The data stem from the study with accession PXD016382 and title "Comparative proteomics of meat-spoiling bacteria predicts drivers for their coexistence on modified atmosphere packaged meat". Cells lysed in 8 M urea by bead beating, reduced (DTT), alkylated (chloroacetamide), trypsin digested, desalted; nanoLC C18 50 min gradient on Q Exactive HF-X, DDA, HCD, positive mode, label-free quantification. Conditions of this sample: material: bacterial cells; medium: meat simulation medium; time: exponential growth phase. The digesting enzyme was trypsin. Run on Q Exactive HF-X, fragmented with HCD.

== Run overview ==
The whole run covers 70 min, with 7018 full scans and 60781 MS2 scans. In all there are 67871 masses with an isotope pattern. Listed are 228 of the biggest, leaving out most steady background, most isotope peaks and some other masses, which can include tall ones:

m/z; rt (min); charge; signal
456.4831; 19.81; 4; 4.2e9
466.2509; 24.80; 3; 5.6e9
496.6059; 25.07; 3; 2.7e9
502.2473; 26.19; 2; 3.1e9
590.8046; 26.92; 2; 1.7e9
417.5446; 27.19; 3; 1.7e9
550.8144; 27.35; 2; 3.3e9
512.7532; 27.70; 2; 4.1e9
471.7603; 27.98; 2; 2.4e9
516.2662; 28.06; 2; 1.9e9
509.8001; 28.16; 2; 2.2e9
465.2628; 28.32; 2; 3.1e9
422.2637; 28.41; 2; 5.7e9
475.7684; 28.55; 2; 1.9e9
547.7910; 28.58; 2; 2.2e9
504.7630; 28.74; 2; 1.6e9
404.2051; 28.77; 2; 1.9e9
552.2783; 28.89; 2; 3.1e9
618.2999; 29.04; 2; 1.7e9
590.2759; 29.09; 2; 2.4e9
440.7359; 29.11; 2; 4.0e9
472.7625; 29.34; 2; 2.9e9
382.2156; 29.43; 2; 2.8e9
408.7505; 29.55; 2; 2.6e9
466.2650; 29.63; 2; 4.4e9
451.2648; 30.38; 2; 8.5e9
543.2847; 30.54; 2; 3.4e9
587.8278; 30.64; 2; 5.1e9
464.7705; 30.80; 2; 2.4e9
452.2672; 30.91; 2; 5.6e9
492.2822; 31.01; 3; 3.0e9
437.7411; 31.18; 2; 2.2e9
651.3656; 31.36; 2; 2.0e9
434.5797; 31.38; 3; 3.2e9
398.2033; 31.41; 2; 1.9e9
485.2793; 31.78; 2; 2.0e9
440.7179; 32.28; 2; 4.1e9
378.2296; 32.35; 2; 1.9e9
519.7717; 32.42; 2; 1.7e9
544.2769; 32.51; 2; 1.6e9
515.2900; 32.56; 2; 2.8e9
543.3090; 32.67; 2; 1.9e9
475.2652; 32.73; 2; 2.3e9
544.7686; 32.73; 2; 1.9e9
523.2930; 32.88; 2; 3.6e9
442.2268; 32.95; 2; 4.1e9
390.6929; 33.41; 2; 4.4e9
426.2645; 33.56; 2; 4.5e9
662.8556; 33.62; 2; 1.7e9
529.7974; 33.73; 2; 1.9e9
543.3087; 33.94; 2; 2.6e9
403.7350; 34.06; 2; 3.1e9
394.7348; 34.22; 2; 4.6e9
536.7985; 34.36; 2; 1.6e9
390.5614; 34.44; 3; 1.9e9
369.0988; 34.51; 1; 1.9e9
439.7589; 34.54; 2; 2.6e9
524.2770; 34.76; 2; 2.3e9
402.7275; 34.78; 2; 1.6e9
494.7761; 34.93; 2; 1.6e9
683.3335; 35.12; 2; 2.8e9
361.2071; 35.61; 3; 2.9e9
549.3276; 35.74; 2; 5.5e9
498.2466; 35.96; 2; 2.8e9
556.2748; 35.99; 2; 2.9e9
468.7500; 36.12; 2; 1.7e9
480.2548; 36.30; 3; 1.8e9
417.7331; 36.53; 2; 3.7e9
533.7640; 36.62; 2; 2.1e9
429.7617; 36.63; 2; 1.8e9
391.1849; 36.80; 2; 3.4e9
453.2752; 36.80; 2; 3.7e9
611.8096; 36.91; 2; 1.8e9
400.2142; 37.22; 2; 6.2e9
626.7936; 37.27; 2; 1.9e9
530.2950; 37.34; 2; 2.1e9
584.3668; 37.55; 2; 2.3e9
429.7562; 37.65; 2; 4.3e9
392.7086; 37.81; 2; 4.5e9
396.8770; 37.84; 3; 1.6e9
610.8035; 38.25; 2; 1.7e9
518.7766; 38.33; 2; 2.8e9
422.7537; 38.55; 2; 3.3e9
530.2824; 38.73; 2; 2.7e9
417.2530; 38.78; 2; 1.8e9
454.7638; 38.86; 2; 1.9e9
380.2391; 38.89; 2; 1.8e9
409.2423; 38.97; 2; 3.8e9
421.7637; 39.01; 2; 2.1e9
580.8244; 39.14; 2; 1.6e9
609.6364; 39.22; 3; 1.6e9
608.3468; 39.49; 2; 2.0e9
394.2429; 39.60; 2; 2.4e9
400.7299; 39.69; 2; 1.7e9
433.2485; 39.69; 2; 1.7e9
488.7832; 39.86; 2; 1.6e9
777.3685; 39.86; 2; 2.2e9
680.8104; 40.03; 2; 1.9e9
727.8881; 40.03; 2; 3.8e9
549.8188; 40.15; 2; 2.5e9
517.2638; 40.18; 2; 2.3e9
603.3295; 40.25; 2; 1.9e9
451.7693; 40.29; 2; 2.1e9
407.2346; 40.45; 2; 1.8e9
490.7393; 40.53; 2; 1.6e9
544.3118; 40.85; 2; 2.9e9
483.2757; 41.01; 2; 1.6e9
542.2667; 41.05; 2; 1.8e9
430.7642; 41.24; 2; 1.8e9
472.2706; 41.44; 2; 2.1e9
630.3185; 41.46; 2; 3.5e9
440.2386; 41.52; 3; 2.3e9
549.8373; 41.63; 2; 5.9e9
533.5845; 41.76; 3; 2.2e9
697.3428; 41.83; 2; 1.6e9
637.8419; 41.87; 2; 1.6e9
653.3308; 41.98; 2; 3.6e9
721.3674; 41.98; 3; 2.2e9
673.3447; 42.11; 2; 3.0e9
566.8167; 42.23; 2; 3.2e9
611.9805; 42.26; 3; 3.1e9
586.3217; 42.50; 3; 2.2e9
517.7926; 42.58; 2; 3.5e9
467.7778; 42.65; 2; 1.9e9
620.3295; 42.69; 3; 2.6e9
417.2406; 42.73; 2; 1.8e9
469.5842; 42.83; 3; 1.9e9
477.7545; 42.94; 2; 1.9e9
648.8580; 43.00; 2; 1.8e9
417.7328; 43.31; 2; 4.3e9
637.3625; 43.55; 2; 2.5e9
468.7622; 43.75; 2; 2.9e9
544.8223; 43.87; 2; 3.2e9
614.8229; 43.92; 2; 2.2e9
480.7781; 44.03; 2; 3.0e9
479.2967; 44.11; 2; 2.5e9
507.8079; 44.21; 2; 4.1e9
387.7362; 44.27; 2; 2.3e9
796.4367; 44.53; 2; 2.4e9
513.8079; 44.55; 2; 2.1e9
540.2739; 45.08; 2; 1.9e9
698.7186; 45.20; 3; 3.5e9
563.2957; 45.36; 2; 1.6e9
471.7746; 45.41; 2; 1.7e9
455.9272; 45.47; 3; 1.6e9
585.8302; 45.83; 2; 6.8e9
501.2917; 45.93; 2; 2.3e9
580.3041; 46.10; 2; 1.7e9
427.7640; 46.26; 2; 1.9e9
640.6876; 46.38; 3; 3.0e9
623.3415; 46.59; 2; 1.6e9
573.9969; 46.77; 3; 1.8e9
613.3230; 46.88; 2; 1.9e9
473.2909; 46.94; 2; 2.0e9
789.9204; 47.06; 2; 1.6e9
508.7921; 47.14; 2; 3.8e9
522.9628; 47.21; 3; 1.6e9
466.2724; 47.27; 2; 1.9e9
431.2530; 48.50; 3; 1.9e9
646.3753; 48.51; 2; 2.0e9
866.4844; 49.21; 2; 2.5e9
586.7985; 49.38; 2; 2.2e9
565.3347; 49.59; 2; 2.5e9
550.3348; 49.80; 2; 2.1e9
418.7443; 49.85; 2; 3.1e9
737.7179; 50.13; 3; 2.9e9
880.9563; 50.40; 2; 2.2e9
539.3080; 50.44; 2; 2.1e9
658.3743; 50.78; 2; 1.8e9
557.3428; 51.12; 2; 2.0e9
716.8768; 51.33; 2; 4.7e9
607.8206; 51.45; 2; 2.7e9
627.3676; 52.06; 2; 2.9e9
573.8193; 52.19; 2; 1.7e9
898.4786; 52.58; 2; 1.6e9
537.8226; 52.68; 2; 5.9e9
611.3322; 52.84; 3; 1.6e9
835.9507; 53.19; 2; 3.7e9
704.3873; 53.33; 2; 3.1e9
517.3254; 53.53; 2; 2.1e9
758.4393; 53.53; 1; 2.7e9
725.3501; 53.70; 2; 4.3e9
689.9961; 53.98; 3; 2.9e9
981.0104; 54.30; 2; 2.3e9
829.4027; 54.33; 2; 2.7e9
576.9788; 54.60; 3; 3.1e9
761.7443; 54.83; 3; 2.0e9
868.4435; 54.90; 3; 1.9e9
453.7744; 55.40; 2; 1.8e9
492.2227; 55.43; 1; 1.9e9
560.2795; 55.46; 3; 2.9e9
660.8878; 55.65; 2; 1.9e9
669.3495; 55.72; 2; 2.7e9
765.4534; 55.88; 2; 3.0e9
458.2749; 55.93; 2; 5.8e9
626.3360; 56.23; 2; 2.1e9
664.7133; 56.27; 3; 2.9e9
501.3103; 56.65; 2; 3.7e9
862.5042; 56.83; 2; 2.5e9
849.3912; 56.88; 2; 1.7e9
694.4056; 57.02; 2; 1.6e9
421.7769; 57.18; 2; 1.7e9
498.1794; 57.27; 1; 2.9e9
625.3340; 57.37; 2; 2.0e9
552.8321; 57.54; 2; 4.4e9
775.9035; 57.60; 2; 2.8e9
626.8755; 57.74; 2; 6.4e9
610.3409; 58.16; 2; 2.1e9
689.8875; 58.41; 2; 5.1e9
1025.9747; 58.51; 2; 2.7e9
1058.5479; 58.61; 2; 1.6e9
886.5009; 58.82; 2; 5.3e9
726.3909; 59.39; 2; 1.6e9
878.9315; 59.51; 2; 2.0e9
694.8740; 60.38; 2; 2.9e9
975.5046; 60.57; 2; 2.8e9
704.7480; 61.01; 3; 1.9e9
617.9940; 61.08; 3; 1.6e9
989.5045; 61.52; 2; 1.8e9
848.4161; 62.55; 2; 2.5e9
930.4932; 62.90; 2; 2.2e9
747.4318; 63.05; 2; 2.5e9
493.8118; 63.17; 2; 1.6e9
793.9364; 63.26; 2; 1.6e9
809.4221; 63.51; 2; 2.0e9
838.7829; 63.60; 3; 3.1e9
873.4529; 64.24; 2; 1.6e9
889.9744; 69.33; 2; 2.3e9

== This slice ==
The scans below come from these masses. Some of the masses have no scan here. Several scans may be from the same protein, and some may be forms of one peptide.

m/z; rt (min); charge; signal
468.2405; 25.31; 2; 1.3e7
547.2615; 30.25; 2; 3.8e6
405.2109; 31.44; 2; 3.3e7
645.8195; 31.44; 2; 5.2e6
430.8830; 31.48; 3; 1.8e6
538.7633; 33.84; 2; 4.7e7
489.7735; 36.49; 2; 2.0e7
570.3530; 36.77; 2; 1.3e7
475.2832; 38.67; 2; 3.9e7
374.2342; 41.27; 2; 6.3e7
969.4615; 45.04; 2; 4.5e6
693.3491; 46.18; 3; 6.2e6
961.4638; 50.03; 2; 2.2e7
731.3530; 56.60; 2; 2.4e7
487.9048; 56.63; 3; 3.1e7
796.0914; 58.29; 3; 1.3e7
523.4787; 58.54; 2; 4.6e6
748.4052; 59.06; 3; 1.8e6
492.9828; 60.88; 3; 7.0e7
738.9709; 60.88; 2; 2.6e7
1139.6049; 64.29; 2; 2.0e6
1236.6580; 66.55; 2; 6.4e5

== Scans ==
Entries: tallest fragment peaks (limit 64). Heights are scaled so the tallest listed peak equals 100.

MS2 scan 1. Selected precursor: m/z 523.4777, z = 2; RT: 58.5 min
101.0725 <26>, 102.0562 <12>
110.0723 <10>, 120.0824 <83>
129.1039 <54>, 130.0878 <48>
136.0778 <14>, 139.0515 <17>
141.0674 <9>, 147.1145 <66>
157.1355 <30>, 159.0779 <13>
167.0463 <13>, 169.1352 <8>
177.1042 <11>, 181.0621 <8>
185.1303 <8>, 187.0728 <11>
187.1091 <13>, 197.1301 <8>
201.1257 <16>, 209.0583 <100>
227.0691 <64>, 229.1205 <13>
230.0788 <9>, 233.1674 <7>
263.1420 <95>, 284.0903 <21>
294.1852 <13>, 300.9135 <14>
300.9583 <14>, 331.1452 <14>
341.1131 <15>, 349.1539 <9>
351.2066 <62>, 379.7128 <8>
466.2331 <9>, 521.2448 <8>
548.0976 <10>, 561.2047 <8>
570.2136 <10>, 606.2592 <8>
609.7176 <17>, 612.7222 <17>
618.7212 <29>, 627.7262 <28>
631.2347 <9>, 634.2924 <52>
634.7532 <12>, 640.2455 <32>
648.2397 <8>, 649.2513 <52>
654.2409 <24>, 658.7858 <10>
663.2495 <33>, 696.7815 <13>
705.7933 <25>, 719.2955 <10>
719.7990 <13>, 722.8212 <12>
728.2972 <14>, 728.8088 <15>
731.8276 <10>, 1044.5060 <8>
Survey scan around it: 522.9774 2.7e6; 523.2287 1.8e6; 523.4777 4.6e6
Interpreted peaks: no ion series assigned
First choice: unknown

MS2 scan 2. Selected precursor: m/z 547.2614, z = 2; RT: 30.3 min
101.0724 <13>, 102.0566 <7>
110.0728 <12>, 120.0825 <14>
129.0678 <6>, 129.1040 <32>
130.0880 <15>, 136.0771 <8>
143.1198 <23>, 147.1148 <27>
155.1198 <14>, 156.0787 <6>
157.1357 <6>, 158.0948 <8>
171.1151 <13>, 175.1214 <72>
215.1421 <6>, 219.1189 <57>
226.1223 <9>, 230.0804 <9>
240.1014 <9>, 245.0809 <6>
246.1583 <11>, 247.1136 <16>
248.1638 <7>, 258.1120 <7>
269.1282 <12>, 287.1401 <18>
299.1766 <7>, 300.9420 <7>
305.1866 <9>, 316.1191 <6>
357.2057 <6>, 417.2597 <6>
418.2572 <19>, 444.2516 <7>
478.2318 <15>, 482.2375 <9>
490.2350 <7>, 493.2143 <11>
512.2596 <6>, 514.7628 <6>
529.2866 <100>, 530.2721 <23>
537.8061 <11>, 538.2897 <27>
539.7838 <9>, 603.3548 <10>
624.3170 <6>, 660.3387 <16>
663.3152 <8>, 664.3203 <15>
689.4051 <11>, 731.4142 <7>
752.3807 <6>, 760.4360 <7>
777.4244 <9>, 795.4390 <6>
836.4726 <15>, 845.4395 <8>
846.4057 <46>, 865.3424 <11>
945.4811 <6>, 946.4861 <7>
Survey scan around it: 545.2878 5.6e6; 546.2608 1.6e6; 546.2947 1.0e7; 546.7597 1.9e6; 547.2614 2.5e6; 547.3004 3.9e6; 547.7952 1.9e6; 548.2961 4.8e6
Interpreted peaks: 102.0566 (immonium E), 158.0948 (y1-NH3), 175.1214 (y1), 219.1189 (a2), 246.1583 (y2), 247.1136 (b2), 316.1191 (DEA internal), 490.2350 (y4), 514.7628 (p-CH4SO++), 660.3387 (y6), 846.4057 (y8), 945.4811 (y9), 946.4861 (y9 iso1)
First choice: M[+15.9949]VGEGIDEAR selected as M+1, probability 0.99
From: Quinone-dependent D-lactate dehydrogenase (dld, A0AB35FX32)

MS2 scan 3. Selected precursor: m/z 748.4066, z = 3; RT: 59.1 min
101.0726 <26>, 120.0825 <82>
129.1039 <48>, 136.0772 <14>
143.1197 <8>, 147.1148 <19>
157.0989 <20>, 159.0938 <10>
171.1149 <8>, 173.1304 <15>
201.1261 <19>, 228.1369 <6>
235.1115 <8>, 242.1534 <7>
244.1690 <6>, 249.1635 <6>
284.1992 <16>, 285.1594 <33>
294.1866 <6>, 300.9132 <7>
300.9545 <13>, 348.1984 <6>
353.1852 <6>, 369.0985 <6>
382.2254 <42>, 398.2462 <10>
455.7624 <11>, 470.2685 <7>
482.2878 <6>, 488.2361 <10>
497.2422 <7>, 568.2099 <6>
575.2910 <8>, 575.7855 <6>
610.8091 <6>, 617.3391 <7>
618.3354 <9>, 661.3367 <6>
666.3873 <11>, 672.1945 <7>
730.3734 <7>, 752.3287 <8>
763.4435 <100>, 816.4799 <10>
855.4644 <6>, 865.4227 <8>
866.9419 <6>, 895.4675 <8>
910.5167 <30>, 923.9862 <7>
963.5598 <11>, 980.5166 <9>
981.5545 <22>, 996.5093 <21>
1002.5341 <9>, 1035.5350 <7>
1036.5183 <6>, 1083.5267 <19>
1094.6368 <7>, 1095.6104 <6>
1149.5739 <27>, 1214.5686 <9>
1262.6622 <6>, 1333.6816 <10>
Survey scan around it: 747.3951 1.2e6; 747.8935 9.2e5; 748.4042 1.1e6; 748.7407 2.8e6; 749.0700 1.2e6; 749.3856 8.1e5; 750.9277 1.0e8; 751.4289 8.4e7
Interpreted peaks: 101.0726 (immonium Q), 120.0825 (immonium F), 129.1039 (a2), 147.1148 (y1), 157.0989 (b2), 228.1369 (VQ internal), 242.1534 (QL internal), 285.1594 (b3), 294.1866 (y2), 382.2254 (y7++), 398.2462 (b4), 455.7624 (y8++), 470.2685 (QLIN[+0.9840] internal), 575.2910 (b11++), 617.3391 (PGTTLF internal), 666.3873 (y6), 763.4435 (y7), 866.9419 (y16++), 910.5167 (y8), 981.5545 (y9), 1035.5350 (y19-NH3++), 1094.6368 (y10), 1149.5739 (b11), 1262.6622 (b12), 1333.6816 (b13)
First choice: GVQLIN[+0.9840]HGEEALAFPGTTLFK, probability 0.90
From: Quinone-dependent D-lactate dehydrogenase (dld, A0AB35FX32)

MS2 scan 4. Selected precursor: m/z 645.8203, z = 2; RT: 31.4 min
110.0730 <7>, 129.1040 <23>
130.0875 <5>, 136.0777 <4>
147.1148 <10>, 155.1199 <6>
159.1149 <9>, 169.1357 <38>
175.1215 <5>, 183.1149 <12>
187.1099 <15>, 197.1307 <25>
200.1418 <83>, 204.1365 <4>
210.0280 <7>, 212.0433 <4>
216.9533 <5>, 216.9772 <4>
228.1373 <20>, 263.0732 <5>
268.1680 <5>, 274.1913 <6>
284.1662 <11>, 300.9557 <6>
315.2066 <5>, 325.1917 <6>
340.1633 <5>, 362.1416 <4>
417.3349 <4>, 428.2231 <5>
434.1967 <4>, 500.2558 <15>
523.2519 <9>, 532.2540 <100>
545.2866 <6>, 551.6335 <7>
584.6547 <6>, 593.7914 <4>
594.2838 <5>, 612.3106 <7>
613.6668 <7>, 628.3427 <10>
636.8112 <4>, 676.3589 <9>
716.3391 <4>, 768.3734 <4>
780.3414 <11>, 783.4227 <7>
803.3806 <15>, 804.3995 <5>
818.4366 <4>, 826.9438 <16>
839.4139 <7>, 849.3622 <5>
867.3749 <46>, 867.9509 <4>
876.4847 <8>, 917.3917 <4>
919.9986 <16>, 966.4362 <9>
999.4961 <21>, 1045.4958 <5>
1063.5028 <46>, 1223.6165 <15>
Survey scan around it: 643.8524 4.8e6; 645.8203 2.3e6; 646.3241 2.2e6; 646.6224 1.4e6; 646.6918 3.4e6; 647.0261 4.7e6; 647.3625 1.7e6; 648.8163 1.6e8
Interpreted peaks: 110.0730 (immonium H), 129.1040 (y1-H2O), 130.0875 (y1-NH3), 136.0777 (immonium Y), 147.1148 (y1), 159.1149 (VS-CO internal), 169.1357 (PV-CO internal), 187.1099 (VS internal), 197.1307 (PV internal), 200.1418 (a2), 228.1373 (b2), 284.1662 (PVS internal), 325.1917 (b3), 434.1967 (y7++), 500.2558 (y9-CH4SO++), 523.2519 (y9-H2O++), 532.2540 (y9++), 594.2838 (y4), 636.8112 (p-H2O++), 780.3414 (y6), 803.3806 (y7-CH4SO), 849.3622 (y7-H2O), 867.3749 (y7), 966.4362 (y8), 999.4961 (y9-CH4SO), 1045.4958 (y9-H2O), 1063.5028 (y9)
First choice: NLPVSGEYM[+15.9949]HK, probability 0.99
From: Quinone-dependent D-lactate dehydrogenase (dld, A0AB35FX32)

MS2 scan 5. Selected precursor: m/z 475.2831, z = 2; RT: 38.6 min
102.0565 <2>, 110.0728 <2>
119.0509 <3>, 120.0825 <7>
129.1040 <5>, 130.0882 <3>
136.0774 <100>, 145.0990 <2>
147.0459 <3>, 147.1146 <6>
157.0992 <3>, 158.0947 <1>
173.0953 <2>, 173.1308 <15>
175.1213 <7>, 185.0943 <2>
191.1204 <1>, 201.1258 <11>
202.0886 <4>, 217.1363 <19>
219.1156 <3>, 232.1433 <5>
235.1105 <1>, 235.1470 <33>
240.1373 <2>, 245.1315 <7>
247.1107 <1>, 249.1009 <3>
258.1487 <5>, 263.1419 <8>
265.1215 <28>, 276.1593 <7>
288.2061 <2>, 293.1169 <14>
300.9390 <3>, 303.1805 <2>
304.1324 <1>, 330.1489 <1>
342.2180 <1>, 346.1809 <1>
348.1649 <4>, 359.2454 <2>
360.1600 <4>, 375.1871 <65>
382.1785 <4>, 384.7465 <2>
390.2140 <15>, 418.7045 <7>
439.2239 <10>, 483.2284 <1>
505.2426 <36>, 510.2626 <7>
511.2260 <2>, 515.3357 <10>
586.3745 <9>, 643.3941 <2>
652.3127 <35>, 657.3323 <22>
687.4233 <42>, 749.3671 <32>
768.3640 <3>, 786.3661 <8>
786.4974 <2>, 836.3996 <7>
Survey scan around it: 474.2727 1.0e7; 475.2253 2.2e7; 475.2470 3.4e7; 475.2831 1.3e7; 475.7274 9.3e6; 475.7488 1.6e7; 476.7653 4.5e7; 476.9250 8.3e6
Interpreted peaks: 136.0774 (immonium Y), 158.0947 (y1-NH3), 175.1213 (y1), 235.1470 (a2), 245.1315 (b2-H2O), 263.1419 (b2), 288.2061 (y2), 342.2180 (y3-NH3), 346.1809 (b3-H2O), 359.2454 (y3), 384.7465 (y8-H2O++), 515.3357 (y5), 586.3745 (y6), 687.4233 (y7), 786.4974 (y8)
First choice: YVTAGVAIR, probability 0.99
From: Quinone-dependent D-lactate dehydrogenase (dld, A0AB35FX32)
Likely interfering peptide: ISPFDSAGR (2+, m/z 475.25): 201.1258 (b2), 232.1433 (y2), 303.1805 (y3), 390.2140 (y4), 505.2426 (y5), 652.3127 (y6), 749.3671 (y7), 836.3996 (y8)

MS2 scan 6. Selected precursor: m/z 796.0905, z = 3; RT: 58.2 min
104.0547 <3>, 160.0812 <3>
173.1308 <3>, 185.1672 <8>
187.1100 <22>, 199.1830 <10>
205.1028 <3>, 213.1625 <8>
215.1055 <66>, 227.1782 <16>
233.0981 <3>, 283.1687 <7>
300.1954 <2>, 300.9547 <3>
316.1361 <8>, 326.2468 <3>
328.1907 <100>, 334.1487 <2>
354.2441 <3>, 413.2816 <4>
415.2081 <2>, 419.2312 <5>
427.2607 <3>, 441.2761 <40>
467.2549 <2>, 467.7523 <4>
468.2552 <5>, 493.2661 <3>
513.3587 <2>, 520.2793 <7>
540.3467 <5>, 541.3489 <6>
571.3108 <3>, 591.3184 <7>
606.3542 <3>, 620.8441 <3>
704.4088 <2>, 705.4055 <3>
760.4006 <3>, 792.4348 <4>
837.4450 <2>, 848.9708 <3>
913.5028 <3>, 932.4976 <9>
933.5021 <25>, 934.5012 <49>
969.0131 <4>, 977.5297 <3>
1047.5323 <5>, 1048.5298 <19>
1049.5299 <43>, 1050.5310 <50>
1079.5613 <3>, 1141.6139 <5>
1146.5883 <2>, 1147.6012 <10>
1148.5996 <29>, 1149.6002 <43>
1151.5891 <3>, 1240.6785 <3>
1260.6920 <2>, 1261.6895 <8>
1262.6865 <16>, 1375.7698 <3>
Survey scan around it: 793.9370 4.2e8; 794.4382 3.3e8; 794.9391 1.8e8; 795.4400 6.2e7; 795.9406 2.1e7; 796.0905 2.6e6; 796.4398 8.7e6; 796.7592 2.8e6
Interpreted peaks: 104.0547 (immonium M), 205.1028 (a2), 233.0981 (b2), 316.1361 (b3-H2O), 334.1487 (b3), 415.2081 (b4-H2O), 493.2661 (y5), 571.3108 (y11++), 606.3542 (y6), 620.8441 (y12++), 792.4348 (y15++), 848.9708 (y16++), 913.5028 (y17++), 969.0131 (y18-NH3++), 977.5297 (y18++), 1141.6139 (y11), 1146.5883 (b10), 1240.6785 (y12)
First choice: MTTVQELTEIVGNNHIITSASK, probability 0.90
From: Quinone-dependent D-lactate dehydrogenase (dld, A0AB35FX32)

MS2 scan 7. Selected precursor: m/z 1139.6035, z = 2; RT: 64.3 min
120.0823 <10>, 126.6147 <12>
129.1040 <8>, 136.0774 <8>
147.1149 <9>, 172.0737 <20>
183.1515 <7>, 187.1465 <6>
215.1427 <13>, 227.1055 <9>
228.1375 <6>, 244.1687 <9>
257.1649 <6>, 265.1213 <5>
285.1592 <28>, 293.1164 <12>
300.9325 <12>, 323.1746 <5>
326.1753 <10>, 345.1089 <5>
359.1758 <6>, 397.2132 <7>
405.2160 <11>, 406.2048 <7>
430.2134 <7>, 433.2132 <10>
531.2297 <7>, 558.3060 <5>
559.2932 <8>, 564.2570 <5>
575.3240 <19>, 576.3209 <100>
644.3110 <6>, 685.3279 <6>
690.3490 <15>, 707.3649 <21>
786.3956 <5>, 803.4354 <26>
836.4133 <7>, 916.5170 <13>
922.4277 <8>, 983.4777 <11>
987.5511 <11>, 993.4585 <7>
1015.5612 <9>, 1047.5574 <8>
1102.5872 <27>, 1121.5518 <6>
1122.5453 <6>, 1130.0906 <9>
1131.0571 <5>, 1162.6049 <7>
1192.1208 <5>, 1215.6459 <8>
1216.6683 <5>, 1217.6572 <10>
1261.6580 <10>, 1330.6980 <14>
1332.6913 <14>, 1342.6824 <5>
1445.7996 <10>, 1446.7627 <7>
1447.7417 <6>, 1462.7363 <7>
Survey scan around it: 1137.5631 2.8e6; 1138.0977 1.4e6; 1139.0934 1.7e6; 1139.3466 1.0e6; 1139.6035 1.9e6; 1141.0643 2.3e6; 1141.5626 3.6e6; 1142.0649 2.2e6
Interpreted peaks: no ion series assigned
First choice: no confident match

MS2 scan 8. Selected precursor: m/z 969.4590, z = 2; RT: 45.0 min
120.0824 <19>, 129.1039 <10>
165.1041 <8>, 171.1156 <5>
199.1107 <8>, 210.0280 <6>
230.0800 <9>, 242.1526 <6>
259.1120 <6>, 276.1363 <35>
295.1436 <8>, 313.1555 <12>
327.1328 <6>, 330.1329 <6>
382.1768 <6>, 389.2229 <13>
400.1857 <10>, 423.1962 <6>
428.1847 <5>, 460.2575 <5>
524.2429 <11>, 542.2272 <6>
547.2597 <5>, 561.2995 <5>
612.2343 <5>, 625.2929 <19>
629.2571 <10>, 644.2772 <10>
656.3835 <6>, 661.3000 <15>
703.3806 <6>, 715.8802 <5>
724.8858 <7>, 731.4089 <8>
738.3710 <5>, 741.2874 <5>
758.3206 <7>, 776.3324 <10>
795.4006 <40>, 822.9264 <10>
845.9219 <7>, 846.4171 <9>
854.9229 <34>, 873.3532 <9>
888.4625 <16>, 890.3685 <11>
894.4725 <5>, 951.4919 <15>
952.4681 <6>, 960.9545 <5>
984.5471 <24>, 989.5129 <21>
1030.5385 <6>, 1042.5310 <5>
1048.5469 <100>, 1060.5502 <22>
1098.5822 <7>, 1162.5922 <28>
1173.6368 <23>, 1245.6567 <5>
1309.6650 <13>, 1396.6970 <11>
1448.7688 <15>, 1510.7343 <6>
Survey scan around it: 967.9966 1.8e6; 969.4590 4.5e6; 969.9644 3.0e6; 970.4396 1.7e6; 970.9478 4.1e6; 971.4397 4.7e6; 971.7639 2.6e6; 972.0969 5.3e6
Interpreted peaks: 120.0824 (immonium F), 129.1039 (y1-H2O), 171.1156 (GL internal), 199.1107 (PT internal), 230.0800 (b2), 295.1436 (PTN-H2O internal), 313.1555 (PTN internal), 327.1328 (b3), 400.1857 (a4), 423.1962 (y3), 428.1847 (b4), 524.2429 (y4), 542.2272 (b5), 547.2597 (PTNSF internal), 612.2343 (b6-NH3), 625.2929 (y5), 629.2571 (b6), 661.3000 (PTNSFN internal), 738.3710 (y6), 758.3206 (b7-H2O), 776.3324 (b7), 795.4006 (y7), 822.9264 (y16-CH4SO++), 845.9219 (y16-H2O++), 846.4171 (y16-NH3++), 854.9229 (y16++), 873.3532 (b8-NH3), 890.3685 (b8), 894.4725 (y8), 951.4919 (y9), 960.9545 (p-NH3++), 984.5471 (y10-CH4SO), 1030.5385 (y10-H2O), 1048.5469 (y10), 1162.5922 (y11), 1245.6567 (y12-CH4SO), 1309.6650 (y12), 1396.6970 (y13), 1510.7343 (y14)
First choice: NDPTNSFNPGVGLTTM[+15.9949]EK, probability 0.99
From: Quinone-dependent D-lactate dehydrogenase (dld, A0AB35FX32)

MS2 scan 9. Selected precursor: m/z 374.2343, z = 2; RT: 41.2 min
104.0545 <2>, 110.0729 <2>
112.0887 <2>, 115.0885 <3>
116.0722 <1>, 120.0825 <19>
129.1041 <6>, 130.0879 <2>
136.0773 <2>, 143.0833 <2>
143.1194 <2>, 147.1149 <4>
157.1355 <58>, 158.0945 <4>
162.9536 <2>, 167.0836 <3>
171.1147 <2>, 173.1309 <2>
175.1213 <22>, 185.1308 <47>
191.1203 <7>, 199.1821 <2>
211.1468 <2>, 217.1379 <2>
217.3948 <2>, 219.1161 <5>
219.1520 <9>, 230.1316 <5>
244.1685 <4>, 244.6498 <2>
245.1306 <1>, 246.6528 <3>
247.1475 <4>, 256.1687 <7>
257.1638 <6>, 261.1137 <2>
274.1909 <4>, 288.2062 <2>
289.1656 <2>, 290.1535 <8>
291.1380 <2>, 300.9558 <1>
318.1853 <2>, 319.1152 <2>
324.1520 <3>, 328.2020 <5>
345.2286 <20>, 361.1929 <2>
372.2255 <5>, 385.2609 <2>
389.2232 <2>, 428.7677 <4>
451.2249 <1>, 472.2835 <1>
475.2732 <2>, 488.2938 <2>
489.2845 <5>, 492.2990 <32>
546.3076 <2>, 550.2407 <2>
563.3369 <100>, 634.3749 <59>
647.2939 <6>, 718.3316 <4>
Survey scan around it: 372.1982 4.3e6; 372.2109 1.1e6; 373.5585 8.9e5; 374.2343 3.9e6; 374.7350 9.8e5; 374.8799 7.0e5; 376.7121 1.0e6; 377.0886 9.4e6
Interpreted peaks: 112.0887 (immonium R-NH3), 115.0885 (AA-CO internal), 120.0825 (immonium F), 143.0833 (AA internal), 143.1194 (AV-CO internal), 157.1355 (a2), 158.0945 (y1-NH3), 171.1147 (AV internal), 175.1213 (y1), 185.1308 (b2), 191.1203 (AF-CO internal), 219.1161 (AF internal), 246.6528 (y4++), 256.1687 (b3), 257.1638 (y2-NH3), 274.1909 (y2), 290.1535 (AAF internal), 318.1853 (FAV internal), 328.2020 (y3-NH3), 345.2286 (y3), 361.1929 (AAFA internal), 389.2232 (AFAV internal), 475.2732 (y4-NH3), 492.2990 (y4), 546.3076 (y5-NH3), 563.3369 (y5), 634.3749 (y6)
First choice: LAAFAVR, probability 0.99
From: Quinone-dependent D-lactate dehydrogenase (dld, A0AB35FX32)

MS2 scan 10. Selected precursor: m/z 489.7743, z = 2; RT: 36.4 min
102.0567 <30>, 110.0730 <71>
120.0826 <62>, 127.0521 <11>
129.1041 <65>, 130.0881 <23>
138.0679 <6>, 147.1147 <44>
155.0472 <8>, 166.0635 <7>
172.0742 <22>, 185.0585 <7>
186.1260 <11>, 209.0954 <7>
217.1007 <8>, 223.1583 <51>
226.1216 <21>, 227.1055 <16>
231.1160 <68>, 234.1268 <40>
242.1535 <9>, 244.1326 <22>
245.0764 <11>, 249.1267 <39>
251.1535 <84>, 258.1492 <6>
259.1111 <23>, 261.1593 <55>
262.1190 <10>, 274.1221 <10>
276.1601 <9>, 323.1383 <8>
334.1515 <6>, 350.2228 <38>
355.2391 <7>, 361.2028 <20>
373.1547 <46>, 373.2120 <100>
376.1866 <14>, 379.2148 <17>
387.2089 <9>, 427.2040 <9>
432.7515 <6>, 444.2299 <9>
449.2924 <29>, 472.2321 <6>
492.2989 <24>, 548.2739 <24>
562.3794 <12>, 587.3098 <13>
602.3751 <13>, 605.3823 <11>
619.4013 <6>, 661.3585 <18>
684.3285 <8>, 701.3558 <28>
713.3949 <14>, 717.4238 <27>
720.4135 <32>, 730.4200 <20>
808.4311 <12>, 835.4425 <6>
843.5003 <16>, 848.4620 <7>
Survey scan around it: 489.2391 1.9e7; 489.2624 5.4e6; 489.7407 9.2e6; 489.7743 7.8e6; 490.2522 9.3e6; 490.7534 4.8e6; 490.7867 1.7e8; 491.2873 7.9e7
Interpreted peaks: no ion series assigned
First choice: unidentified

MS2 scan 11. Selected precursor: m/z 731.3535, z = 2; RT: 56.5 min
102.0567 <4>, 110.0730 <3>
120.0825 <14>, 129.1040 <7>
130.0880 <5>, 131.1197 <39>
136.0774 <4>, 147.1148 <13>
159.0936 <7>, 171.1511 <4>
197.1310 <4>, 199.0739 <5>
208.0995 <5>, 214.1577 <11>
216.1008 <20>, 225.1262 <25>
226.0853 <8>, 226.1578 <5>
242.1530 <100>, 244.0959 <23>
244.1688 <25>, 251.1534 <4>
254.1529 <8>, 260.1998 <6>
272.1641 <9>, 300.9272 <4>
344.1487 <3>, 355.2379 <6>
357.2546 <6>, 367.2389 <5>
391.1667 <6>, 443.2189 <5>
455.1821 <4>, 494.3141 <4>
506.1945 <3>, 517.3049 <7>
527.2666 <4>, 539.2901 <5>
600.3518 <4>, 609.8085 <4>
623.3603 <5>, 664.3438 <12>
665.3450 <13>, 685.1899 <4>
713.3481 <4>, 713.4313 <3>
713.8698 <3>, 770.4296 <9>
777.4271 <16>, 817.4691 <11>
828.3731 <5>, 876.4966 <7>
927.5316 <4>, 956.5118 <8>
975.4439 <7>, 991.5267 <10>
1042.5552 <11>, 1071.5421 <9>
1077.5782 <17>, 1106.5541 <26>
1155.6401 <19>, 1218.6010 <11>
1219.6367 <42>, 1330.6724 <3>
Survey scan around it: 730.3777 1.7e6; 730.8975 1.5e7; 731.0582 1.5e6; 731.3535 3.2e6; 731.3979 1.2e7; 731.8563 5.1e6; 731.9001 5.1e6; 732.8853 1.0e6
Interpreted peaks: 102.0567 (immonium E), 110.0730 (immonium H), 120.0825 (immonium F), 129.1040 (y1-H2O), 130.0880 (y1-NH3), 147.1148 (y1), 159.0936 (immonium W), 216.1008 (a2), 226.0853 (b2-H2O), 226.1578 (y2-H2O), 244.0959 (b2), 244.1688 (y2), 357.2546 (y3), 391.1667 (b3), 494.3141 (y4), 506.1945 (b4), 527.2666 (y8-H2O++), 609.8085 (y9++), 623.3603 (y5), 770.4296 (y6), 956.5118 (y7), 1071.5421 (y8), 1218.6010 (y9)
First choice: NEFDWFEHLPK, probability 0.99
From: Quinone-dependent D-lactate dehydrogenase (dld, A0AB35FX32)
Likely interfering peptide: LQIDDVLM[+15.9949]QELK (2+, m/z 730.89): 242.1530 (b2), 260.1998 (y2), 355.2379 (b3), 517.3049 (y4), 664.3438 (y5), 777.4271 (y6), 876.4966 (y7), 991.5267 (y8), 1106.5541 (y9), 1219.6367 (y10)

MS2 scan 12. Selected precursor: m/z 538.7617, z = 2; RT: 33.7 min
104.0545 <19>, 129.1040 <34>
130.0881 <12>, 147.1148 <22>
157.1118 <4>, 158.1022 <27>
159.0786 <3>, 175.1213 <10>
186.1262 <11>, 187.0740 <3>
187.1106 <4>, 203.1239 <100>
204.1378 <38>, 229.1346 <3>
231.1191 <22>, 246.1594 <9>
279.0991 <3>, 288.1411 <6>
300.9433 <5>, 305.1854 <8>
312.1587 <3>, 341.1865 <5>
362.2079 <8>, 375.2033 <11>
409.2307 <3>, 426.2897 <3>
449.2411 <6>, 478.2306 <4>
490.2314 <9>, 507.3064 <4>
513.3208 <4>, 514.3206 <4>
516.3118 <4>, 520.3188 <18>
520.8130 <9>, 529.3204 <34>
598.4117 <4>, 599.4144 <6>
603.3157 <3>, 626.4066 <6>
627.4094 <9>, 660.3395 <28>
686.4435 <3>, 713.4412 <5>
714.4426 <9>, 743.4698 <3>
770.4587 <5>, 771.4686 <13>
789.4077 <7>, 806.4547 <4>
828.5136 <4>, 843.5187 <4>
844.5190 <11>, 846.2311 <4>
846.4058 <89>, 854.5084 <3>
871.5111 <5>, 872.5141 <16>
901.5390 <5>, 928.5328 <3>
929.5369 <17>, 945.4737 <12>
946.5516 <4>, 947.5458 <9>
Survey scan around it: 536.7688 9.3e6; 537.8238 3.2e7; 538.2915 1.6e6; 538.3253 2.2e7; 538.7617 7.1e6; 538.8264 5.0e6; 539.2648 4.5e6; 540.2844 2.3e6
Interpreted peaks: 104.0545 (immonium M), 157.1118 (y1-H2O), 159.0786 (GE-CO internal), 175.1213 (y1), 187.0740 (GE internal), 203.1239 (a2), 229.1346 (y2-NH3), 231.1191 (b2), 246.1594 (y2), 288.1411 (b3), 375.2033 (y3), 490.2314 (y4), 603.3157 (y5), 660.3395 (y6), 846.4058 (y8), 945.4737 (y9)
First choice: MVGEGIDEAR, probability 0.99
From: Quinone-dependent D-lactate dehydrogenase (dld, A0AB35FX32)
Likely interfering peptide: RLGVSLSGTGK (2+, m/z 537.82): 147.1148 (y1), 204.1378 (y2), 305.1854 (y3), 362.2079 (y4), 426.2897 (b4), 449.2411 (y5), 513.3208 (b5), 626.4066 (b6), 713.4412 (b7), 770.4587 (b8), 871.5111 (b9), 928.5328 (b10)

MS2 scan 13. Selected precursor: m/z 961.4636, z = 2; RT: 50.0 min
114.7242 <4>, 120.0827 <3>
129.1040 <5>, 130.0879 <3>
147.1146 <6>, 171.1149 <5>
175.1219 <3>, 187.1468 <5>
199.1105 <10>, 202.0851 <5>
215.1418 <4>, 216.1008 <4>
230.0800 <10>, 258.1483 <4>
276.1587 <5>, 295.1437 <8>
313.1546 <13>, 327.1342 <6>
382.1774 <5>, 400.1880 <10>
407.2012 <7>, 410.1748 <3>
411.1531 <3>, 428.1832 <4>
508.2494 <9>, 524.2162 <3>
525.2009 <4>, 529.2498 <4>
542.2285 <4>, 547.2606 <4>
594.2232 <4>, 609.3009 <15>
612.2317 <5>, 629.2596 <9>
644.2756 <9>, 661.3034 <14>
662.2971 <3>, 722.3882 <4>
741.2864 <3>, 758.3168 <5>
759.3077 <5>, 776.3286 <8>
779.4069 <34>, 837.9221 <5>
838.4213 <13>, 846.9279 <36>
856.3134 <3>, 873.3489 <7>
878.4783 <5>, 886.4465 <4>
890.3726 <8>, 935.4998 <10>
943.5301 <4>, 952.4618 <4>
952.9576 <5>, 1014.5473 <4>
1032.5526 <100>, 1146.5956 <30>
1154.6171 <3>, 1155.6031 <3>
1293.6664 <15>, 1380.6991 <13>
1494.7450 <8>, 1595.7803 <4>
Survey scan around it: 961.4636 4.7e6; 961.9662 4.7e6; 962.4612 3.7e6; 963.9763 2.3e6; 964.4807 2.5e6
Against scan 8, this peptide measures about 15.99 Da lighter. Recurring here: that scan's b2, b3, b4, b5, b6, b7 and b8. Moved by the same mass: that scan's y3 to 407.2012, y4 to 508.2494, y5 to 609.3009, y6 to 722.3882, y7 to 779.4069.
Interpreted peaks: 120.0827 (immonium F), 129.1040 (y1-H2O), 130.0879 (y1-NH3), 147.1146 (y1), 171.1149 (GL internal), 187.1468 (LT-CO internal), 199.1105 (PT internal), 202.0851 (a2), 215.1418 (LT internal), 216.1008 (TN internal), 230.0800 (b2), 258.1483 (y2-H2O), 276.1587 (y2), 295.1437 (PTN-H2O internal), 313.1546 (PTN internal), 327.1342 (b3), 400.1880 (a4), 407.2012 (y3), 410.1748 (b4-H2O), 411.1531 (b4-NH3), 428.1832 (b4), 508.2494 (y4), 524.2162 (b5-H2O), 525.2009 (b5-NH3), 542.2285 (b5), 547.2606 (PTNSF internal), 609.3009 (y5), 612.2317 (b6-NH3), 629.2596 (b6), 661.3034 (PTNSFN internal), 722.3882 (y6), 758.3168 (b7-H2O), 759.3077 (b7-NH3), 776.3286 (b7), 779.4069 (y7), 837.9221 (y16-H2O++), 838.4213 (y16-NH3++), 846.9279 (y16++), 873.3489 (b8-NH3), 878.4783 (y8), 890.3726 (b8), 935.4998 (y9), 952.4618 (p-H2O++), 952.9576 (p-NH3++), 1014.5473 (y10-H2O), 1032.5526 (y10), 1146.5956 (y11), 1293.6664 (y12), 1380.6991 (y13), 1494.7450 (y14), 1595.7803 (y15)
First choice: NDPTNSFNPGVGLTTMEK, probability 0.99
From: Quinone-dependent D-lactate dehydrogenase (dld, A0AB35FX32)

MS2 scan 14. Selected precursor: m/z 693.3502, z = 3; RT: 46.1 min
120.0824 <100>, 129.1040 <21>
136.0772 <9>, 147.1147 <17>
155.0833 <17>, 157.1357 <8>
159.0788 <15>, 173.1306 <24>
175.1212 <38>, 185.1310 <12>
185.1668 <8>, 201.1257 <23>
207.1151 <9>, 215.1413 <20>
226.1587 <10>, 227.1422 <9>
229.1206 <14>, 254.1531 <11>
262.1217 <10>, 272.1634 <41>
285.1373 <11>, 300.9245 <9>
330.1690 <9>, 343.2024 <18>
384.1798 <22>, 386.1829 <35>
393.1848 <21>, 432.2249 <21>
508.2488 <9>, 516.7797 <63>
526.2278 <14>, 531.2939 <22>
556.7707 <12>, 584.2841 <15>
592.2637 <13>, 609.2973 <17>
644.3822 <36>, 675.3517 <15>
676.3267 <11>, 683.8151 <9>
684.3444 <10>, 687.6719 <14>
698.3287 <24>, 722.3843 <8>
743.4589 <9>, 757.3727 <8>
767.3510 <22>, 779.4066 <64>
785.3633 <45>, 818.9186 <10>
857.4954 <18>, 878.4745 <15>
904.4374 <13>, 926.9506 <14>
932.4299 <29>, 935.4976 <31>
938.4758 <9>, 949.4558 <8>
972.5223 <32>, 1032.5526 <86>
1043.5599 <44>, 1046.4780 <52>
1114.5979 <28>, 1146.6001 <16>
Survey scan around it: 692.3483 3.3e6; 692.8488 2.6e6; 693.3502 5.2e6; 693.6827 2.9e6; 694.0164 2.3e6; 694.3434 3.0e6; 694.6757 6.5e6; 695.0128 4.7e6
Compared with scan 13, this peptide measures about 156.12 Da heavier. Recurring here: scan 13's y4, y5, y6, y7, y8, y9, y10 and y11. Moved by the same mass: scan 13's b5 to 698.3287 (b6 here), b6 to 785.3633 (b7 here), b7 to 932.4299 (b8 here), b8 to 1046.4780 (b9 here).
Interpreted peaks: 120.0824 (immonium F), 129.1040 (y1-H2O), 147.1147 (y1), 155.0833 (PG internal), 215.1413 (LT internal), 254.1531 (PGV internal), 262.1217 (FN internal), 384.1798 (b7-H2O++), 386.1829 (b3), 393.1848 (b7++), 508.2488 (y4), 516.7797 (y10++), 584.2841 (b5), 609.2973 (y5), 687.6719 (p-NH3+++), 698.3287 (b6), 722.3843 (y6), 757.3727 (a7), 767.3510 (b7-H2O), 779.4066 (y7), 785.3633 (b7), 878.4745 (y8), 904.4374 (y17++), 932.4299 (b8), 935.4976 (y9), 1032.5526 (y10), 1046.4780 (b9), 1146.6001 (y11)
First choice: RNDPTNSFNPGVGLTTMEK, probability 0.90
From: Quinone-dependent D-lactate dehydrogenase (dld, A0AB35FX32)
Likely interfering peptide: SALAADNVLVQER (2+, m/z 693.38): 159.0788 (b2), 175.1212 (y1), 272.1634 (b3), 343.2024 (b4), 432.2249 (y3), 531.2939 (y4), 644.3822 (y5), 857.4954 (y7), 972.5223 (y8), 1043.5599 (y9), 1114.5979 (y10)

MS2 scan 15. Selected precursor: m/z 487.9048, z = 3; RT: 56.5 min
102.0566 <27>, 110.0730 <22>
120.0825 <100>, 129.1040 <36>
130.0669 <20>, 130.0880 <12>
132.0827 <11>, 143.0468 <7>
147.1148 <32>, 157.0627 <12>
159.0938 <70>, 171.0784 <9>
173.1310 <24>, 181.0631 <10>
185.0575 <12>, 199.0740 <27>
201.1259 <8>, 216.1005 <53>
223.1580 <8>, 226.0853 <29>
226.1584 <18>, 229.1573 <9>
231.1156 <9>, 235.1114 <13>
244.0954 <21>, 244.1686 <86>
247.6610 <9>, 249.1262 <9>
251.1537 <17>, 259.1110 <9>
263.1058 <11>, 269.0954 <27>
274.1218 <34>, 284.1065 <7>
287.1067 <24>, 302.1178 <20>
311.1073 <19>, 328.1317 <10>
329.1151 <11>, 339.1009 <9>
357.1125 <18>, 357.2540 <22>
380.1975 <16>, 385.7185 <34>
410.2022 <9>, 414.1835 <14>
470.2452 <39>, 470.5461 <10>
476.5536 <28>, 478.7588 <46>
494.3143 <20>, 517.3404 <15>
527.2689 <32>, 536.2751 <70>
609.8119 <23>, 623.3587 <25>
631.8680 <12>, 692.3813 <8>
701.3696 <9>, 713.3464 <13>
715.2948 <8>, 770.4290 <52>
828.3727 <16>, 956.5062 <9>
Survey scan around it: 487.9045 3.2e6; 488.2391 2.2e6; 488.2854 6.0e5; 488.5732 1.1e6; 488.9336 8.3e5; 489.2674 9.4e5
The same neutral mass as scan 11, at another charge and at about the same time. Recurring here: scan 11's y1, y2, y3, y4, y5, y6, y7 and y9++.
Interpreted peaks: 102.0566 (immonium E), 110.0730 (immonium H), 120.0825 (immonium F), 129.1040 (y1-H2O), 130.0880 (y1-NH3), 147.1148 (y1), 159.0938 (immonium W), 216.1005 (a2), 223.1580 (HL-CO internal), 226.0853 (b2-H2O), 226.1584 (y2-H2O), 235.1114 (FD-CO internal), 244.0954 (b2), 244.1686 (y2), 247.6610 (y4++), 251.1537 (HL internal), 263.1058 (FD internal), 274.1218 (DW-CO internal), 302.1178 (DW internal), 357.2540 (y3), 380.1975 (EHL internal), 385.7185 (y6++), 414.1835 (FEH internal), 470.2452 (y7-NH3++), 478.7588 (y7++), 494.3143 (y4), 527.2689 (y8-H2O++), 536.2751 (y8++), 609.8119 (y9++), 623.3587 (y5), 770.4290 (y6), 956.5062 (y7)
First choice: NEFDWFEHLPK, probability 0.99
From: Quinone-dependent D-lactate dehydrogenase (dld, A0AB35FX32)

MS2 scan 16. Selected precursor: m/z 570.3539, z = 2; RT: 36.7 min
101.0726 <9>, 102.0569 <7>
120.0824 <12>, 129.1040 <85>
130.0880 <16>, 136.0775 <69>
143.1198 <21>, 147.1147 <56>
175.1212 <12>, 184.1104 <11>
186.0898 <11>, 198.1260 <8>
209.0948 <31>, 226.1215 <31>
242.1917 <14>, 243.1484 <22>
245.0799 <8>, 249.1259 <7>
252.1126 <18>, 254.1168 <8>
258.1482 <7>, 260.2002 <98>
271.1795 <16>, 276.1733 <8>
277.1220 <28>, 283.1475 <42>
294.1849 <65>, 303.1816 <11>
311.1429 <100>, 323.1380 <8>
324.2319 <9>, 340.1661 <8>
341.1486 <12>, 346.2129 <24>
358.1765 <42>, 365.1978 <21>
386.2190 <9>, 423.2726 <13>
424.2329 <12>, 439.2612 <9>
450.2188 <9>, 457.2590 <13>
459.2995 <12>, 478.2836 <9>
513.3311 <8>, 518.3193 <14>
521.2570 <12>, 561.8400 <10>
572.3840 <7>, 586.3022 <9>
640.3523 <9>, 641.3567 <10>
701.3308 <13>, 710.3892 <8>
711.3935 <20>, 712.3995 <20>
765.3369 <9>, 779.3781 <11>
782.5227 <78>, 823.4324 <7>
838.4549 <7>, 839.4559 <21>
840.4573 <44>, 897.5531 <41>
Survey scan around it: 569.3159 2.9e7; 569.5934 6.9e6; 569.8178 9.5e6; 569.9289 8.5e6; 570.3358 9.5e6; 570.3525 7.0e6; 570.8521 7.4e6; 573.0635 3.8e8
Interpreted peaks: no ion series assigned
First choice: unknown

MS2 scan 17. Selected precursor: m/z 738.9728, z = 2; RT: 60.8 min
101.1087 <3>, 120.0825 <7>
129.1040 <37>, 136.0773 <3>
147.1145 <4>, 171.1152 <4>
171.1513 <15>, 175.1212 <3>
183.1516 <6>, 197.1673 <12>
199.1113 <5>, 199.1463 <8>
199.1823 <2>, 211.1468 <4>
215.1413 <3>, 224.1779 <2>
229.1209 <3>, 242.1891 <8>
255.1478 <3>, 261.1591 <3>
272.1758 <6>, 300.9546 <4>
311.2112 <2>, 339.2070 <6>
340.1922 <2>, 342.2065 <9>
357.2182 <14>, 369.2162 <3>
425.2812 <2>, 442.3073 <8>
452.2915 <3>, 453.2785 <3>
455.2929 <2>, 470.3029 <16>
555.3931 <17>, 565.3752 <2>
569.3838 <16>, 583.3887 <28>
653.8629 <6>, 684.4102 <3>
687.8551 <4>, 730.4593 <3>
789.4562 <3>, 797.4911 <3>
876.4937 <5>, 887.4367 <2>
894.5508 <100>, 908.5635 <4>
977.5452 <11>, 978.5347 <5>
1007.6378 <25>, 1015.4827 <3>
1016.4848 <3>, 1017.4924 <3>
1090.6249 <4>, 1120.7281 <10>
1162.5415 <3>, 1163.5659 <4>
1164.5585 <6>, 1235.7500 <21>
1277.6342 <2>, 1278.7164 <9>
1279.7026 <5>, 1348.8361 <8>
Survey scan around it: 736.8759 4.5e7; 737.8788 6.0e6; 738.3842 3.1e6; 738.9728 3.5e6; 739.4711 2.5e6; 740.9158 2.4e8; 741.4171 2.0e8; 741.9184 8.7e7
Interpreted peaks: 101.1087 (a1), 175.1212 (y1), 183.1516 (LP-CO internal), 211.1468 (LP internal), 224.1779 (b2-H2O), 229.1209 (LD internal), 242.1891 (b2), 255.1478 (y2-NH3), 272.1758 (y2), 339.2070 (b3-H2O), 340.1922 (b3-NH3), 342.2065 (LDI internal), 357.2182 (b3), 442.3073 (a4), 452.2915 (b4-H2O), 453.2785 (b4-NH3), 455.2929 (LDIL internal), 470.3029 (b4), 555.3931 (a5), 565.3752 (b5-H2O), 569.3838 (y5), 583.3887 (b5), 684.4102 (y6), 730.4593 (p-NH3++), 797.4911 (y7), 894.5508 (y8), 908.5635 (b8), 1007.6378 (y9), 1120.7281 (y10), 1235.7500 (y11), 1348.8361 (y12)
First choice: KLDILPLDIALPR, probability 0.99
From: Quinone-dependent D-lactate dehydrogenase (dld, A0AB35FX32)
Likely interfering peptide: VVSTLTSGVEMLLK (2+, m/z 738.93): 147.1145 (y1), 199.1463 (b2), 876.4937 (y8), 977.5452 (y9), 1090.6249 (y10), 1278.7164 (y12)

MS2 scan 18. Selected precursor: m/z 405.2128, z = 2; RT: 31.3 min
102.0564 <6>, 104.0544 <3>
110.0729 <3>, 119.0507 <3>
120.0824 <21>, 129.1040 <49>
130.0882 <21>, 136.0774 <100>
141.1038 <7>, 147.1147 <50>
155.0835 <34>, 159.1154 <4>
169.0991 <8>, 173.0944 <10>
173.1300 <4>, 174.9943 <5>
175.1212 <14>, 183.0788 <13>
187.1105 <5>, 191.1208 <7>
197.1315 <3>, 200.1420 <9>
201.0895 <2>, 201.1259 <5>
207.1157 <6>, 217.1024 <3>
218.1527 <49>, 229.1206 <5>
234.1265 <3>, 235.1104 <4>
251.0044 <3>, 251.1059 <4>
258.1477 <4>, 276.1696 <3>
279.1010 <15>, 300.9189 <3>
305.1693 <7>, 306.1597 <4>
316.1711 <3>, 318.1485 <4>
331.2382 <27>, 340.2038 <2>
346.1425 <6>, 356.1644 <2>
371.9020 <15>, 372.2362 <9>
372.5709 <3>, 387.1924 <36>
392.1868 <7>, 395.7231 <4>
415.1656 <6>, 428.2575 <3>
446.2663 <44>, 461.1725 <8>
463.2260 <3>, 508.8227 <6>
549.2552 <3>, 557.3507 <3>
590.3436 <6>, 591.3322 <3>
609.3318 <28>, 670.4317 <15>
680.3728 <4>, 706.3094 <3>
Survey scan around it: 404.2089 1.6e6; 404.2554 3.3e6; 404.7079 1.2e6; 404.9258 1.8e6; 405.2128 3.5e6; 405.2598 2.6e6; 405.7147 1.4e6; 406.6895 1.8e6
Interpreted peaks: 102.0564 (a1), 129.1040 (y1-H2O), 130.0882 (y1-NH3), 136.0774 (immonium Y), 147.1147 (y1), 173.0944 (a2), 183.0788 (b2-H2O), 200.1420 (y2-H2O), 201.0895 (b2), 201.1259 (y2-NH3), 207.1157 (AY-CO internal), 218.1527 (y2), 229.1206 (DL internal), 235.1104 (AY internal), 251.1059 (YD-CO internal), 279.1010 (YD internal), 305.1693 (y5++), 331.2382 (y3), 346.1425 (b3-H2O), 392.1868 (YDL internal), 428.2575 (y4-H2O), 446.2663 (y4), 461.1725 (b4-H2O), 463.2260 (AYDL internal), 609.3318 (y5), 680.3728 (y6)
First choice: EAYDLAK, probability 0.99
From: Quinone-dependent D-lactate dehydrogenase (dld, A0AB35FX32)

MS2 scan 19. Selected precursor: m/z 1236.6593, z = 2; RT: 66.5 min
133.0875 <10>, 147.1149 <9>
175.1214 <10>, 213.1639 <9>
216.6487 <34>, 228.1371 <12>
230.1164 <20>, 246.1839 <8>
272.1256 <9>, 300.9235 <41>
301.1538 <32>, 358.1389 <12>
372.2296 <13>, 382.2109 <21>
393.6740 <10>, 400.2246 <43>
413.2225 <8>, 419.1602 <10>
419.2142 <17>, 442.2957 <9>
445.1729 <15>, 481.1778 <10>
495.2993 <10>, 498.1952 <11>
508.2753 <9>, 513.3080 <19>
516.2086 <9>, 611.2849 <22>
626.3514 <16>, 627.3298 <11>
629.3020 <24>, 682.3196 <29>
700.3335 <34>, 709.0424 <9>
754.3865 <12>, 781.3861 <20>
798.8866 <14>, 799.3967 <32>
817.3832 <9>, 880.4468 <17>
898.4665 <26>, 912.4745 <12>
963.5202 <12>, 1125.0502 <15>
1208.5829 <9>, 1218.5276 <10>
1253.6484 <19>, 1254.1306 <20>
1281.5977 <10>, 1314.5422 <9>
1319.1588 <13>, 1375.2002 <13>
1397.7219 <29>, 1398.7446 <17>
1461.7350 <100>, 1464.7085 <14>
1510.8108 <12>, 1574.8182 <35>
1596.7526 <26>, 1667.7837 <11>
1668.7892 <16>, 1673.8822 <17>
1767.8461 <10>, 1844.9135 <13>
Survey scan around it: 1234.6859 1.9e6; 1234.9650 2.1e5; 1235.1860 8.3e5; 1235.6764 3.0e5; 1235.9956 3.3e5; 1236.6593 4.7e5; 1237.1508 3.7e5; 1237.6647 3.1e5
Interpreted peaks: 147.1149 (y1), 358.1389 (GQGD internal), 382.2109 (LPGN internal), 445.1729 (b5), 498.1952 (b6-H2O), 516.2086 (b6), 611.2849 (b7-H2O), 629.3020 (b7), 682.3196 (b8-H2O), 700.3335 (b8), 781.3861 (b9-H2O), 799.3967 (b9), 880.4468 (b10-H2O), 898.4665 (b10), 1461.7350 (y12), 1510.8108 (y13-CH4SO), 1574.8182 (y13), 1668.7892 (b17-H2O), 1673.8822 (y14)
First choice: SGQGDALAVVLPGNMM[+15.9949]ELWQVLK, probability 0.15; or SGQGDALAVVLPGNM[+15.9949]MELWQVLK, probability 0.15
Localization is not certain.
From: Quinone-dependent D-lactate dehydrogenase (dld, A0AB35FX32), if the peptide is right

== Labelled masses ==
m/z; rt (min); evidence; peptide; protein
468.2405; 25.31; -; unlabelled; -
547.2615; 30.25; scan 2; M[+15.9949]VGEGIDEAR selected as M+1; dld
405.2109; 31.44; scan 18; EAYDLAK; dld
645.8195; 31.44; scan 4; NLPVSGEYM[+15.9949]HK; dld
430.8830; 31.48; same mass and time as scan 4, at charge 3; NLPVSGEYM[+15.9949]HK; dld
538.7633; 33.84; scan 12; MVGEGIDEAR; dld
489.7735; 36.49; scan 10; unlabelled; -
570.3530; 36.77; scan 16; unlabelled; -
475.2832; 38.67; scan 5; YVTAGVAIR; dld
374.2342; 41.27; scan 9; LAAFAVR; dld
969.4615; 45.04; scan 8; NDPTNSFNPGVGLTTM[+15.9949]EK; dld
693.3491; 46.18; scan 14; RNDPTNSFNPGVGLTTMEK; dld
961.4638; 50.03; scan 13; NDPTNSFNPGVGLTTMEK; dld
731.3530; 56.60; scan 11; NEFDWFEHLPK; dld
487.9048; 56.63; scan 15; NEFDWFEHLPK; dld
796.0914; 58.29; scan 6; MTTVQELTEIVGNNHIITSASK; dld
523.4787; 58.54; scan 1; unlabelled; -
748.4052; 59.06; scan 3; GVQLIN[+0.9840]HGEEALAFPGTTLFK; dld
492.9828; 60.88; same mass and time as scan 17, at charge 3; KLDILPLDIALPR; dld
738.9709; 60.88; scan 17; KLDILPLDIALPR; dld
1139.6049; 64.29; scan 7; unlabelled; -
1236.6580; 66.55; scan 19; SGQGDALAVVLPGNMM[+15.9949]ELWQVLK (only a guess); dld, if the peptide is right

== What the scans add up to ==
- Scans 2, 3, 4, 5, 6, 8, 9, 11, 12, 13, 14, 15, 17 and 18: 11 peptides of Quinone-dependent D-lactate dehydrogenase (dld, A0AB35FX32). These scans cover residues 1-22, 96-116, 251-257, 293-310, 387-396, 426-434, 443-466 and 538-556 of its 561 residues. Scan 19 may belong here too.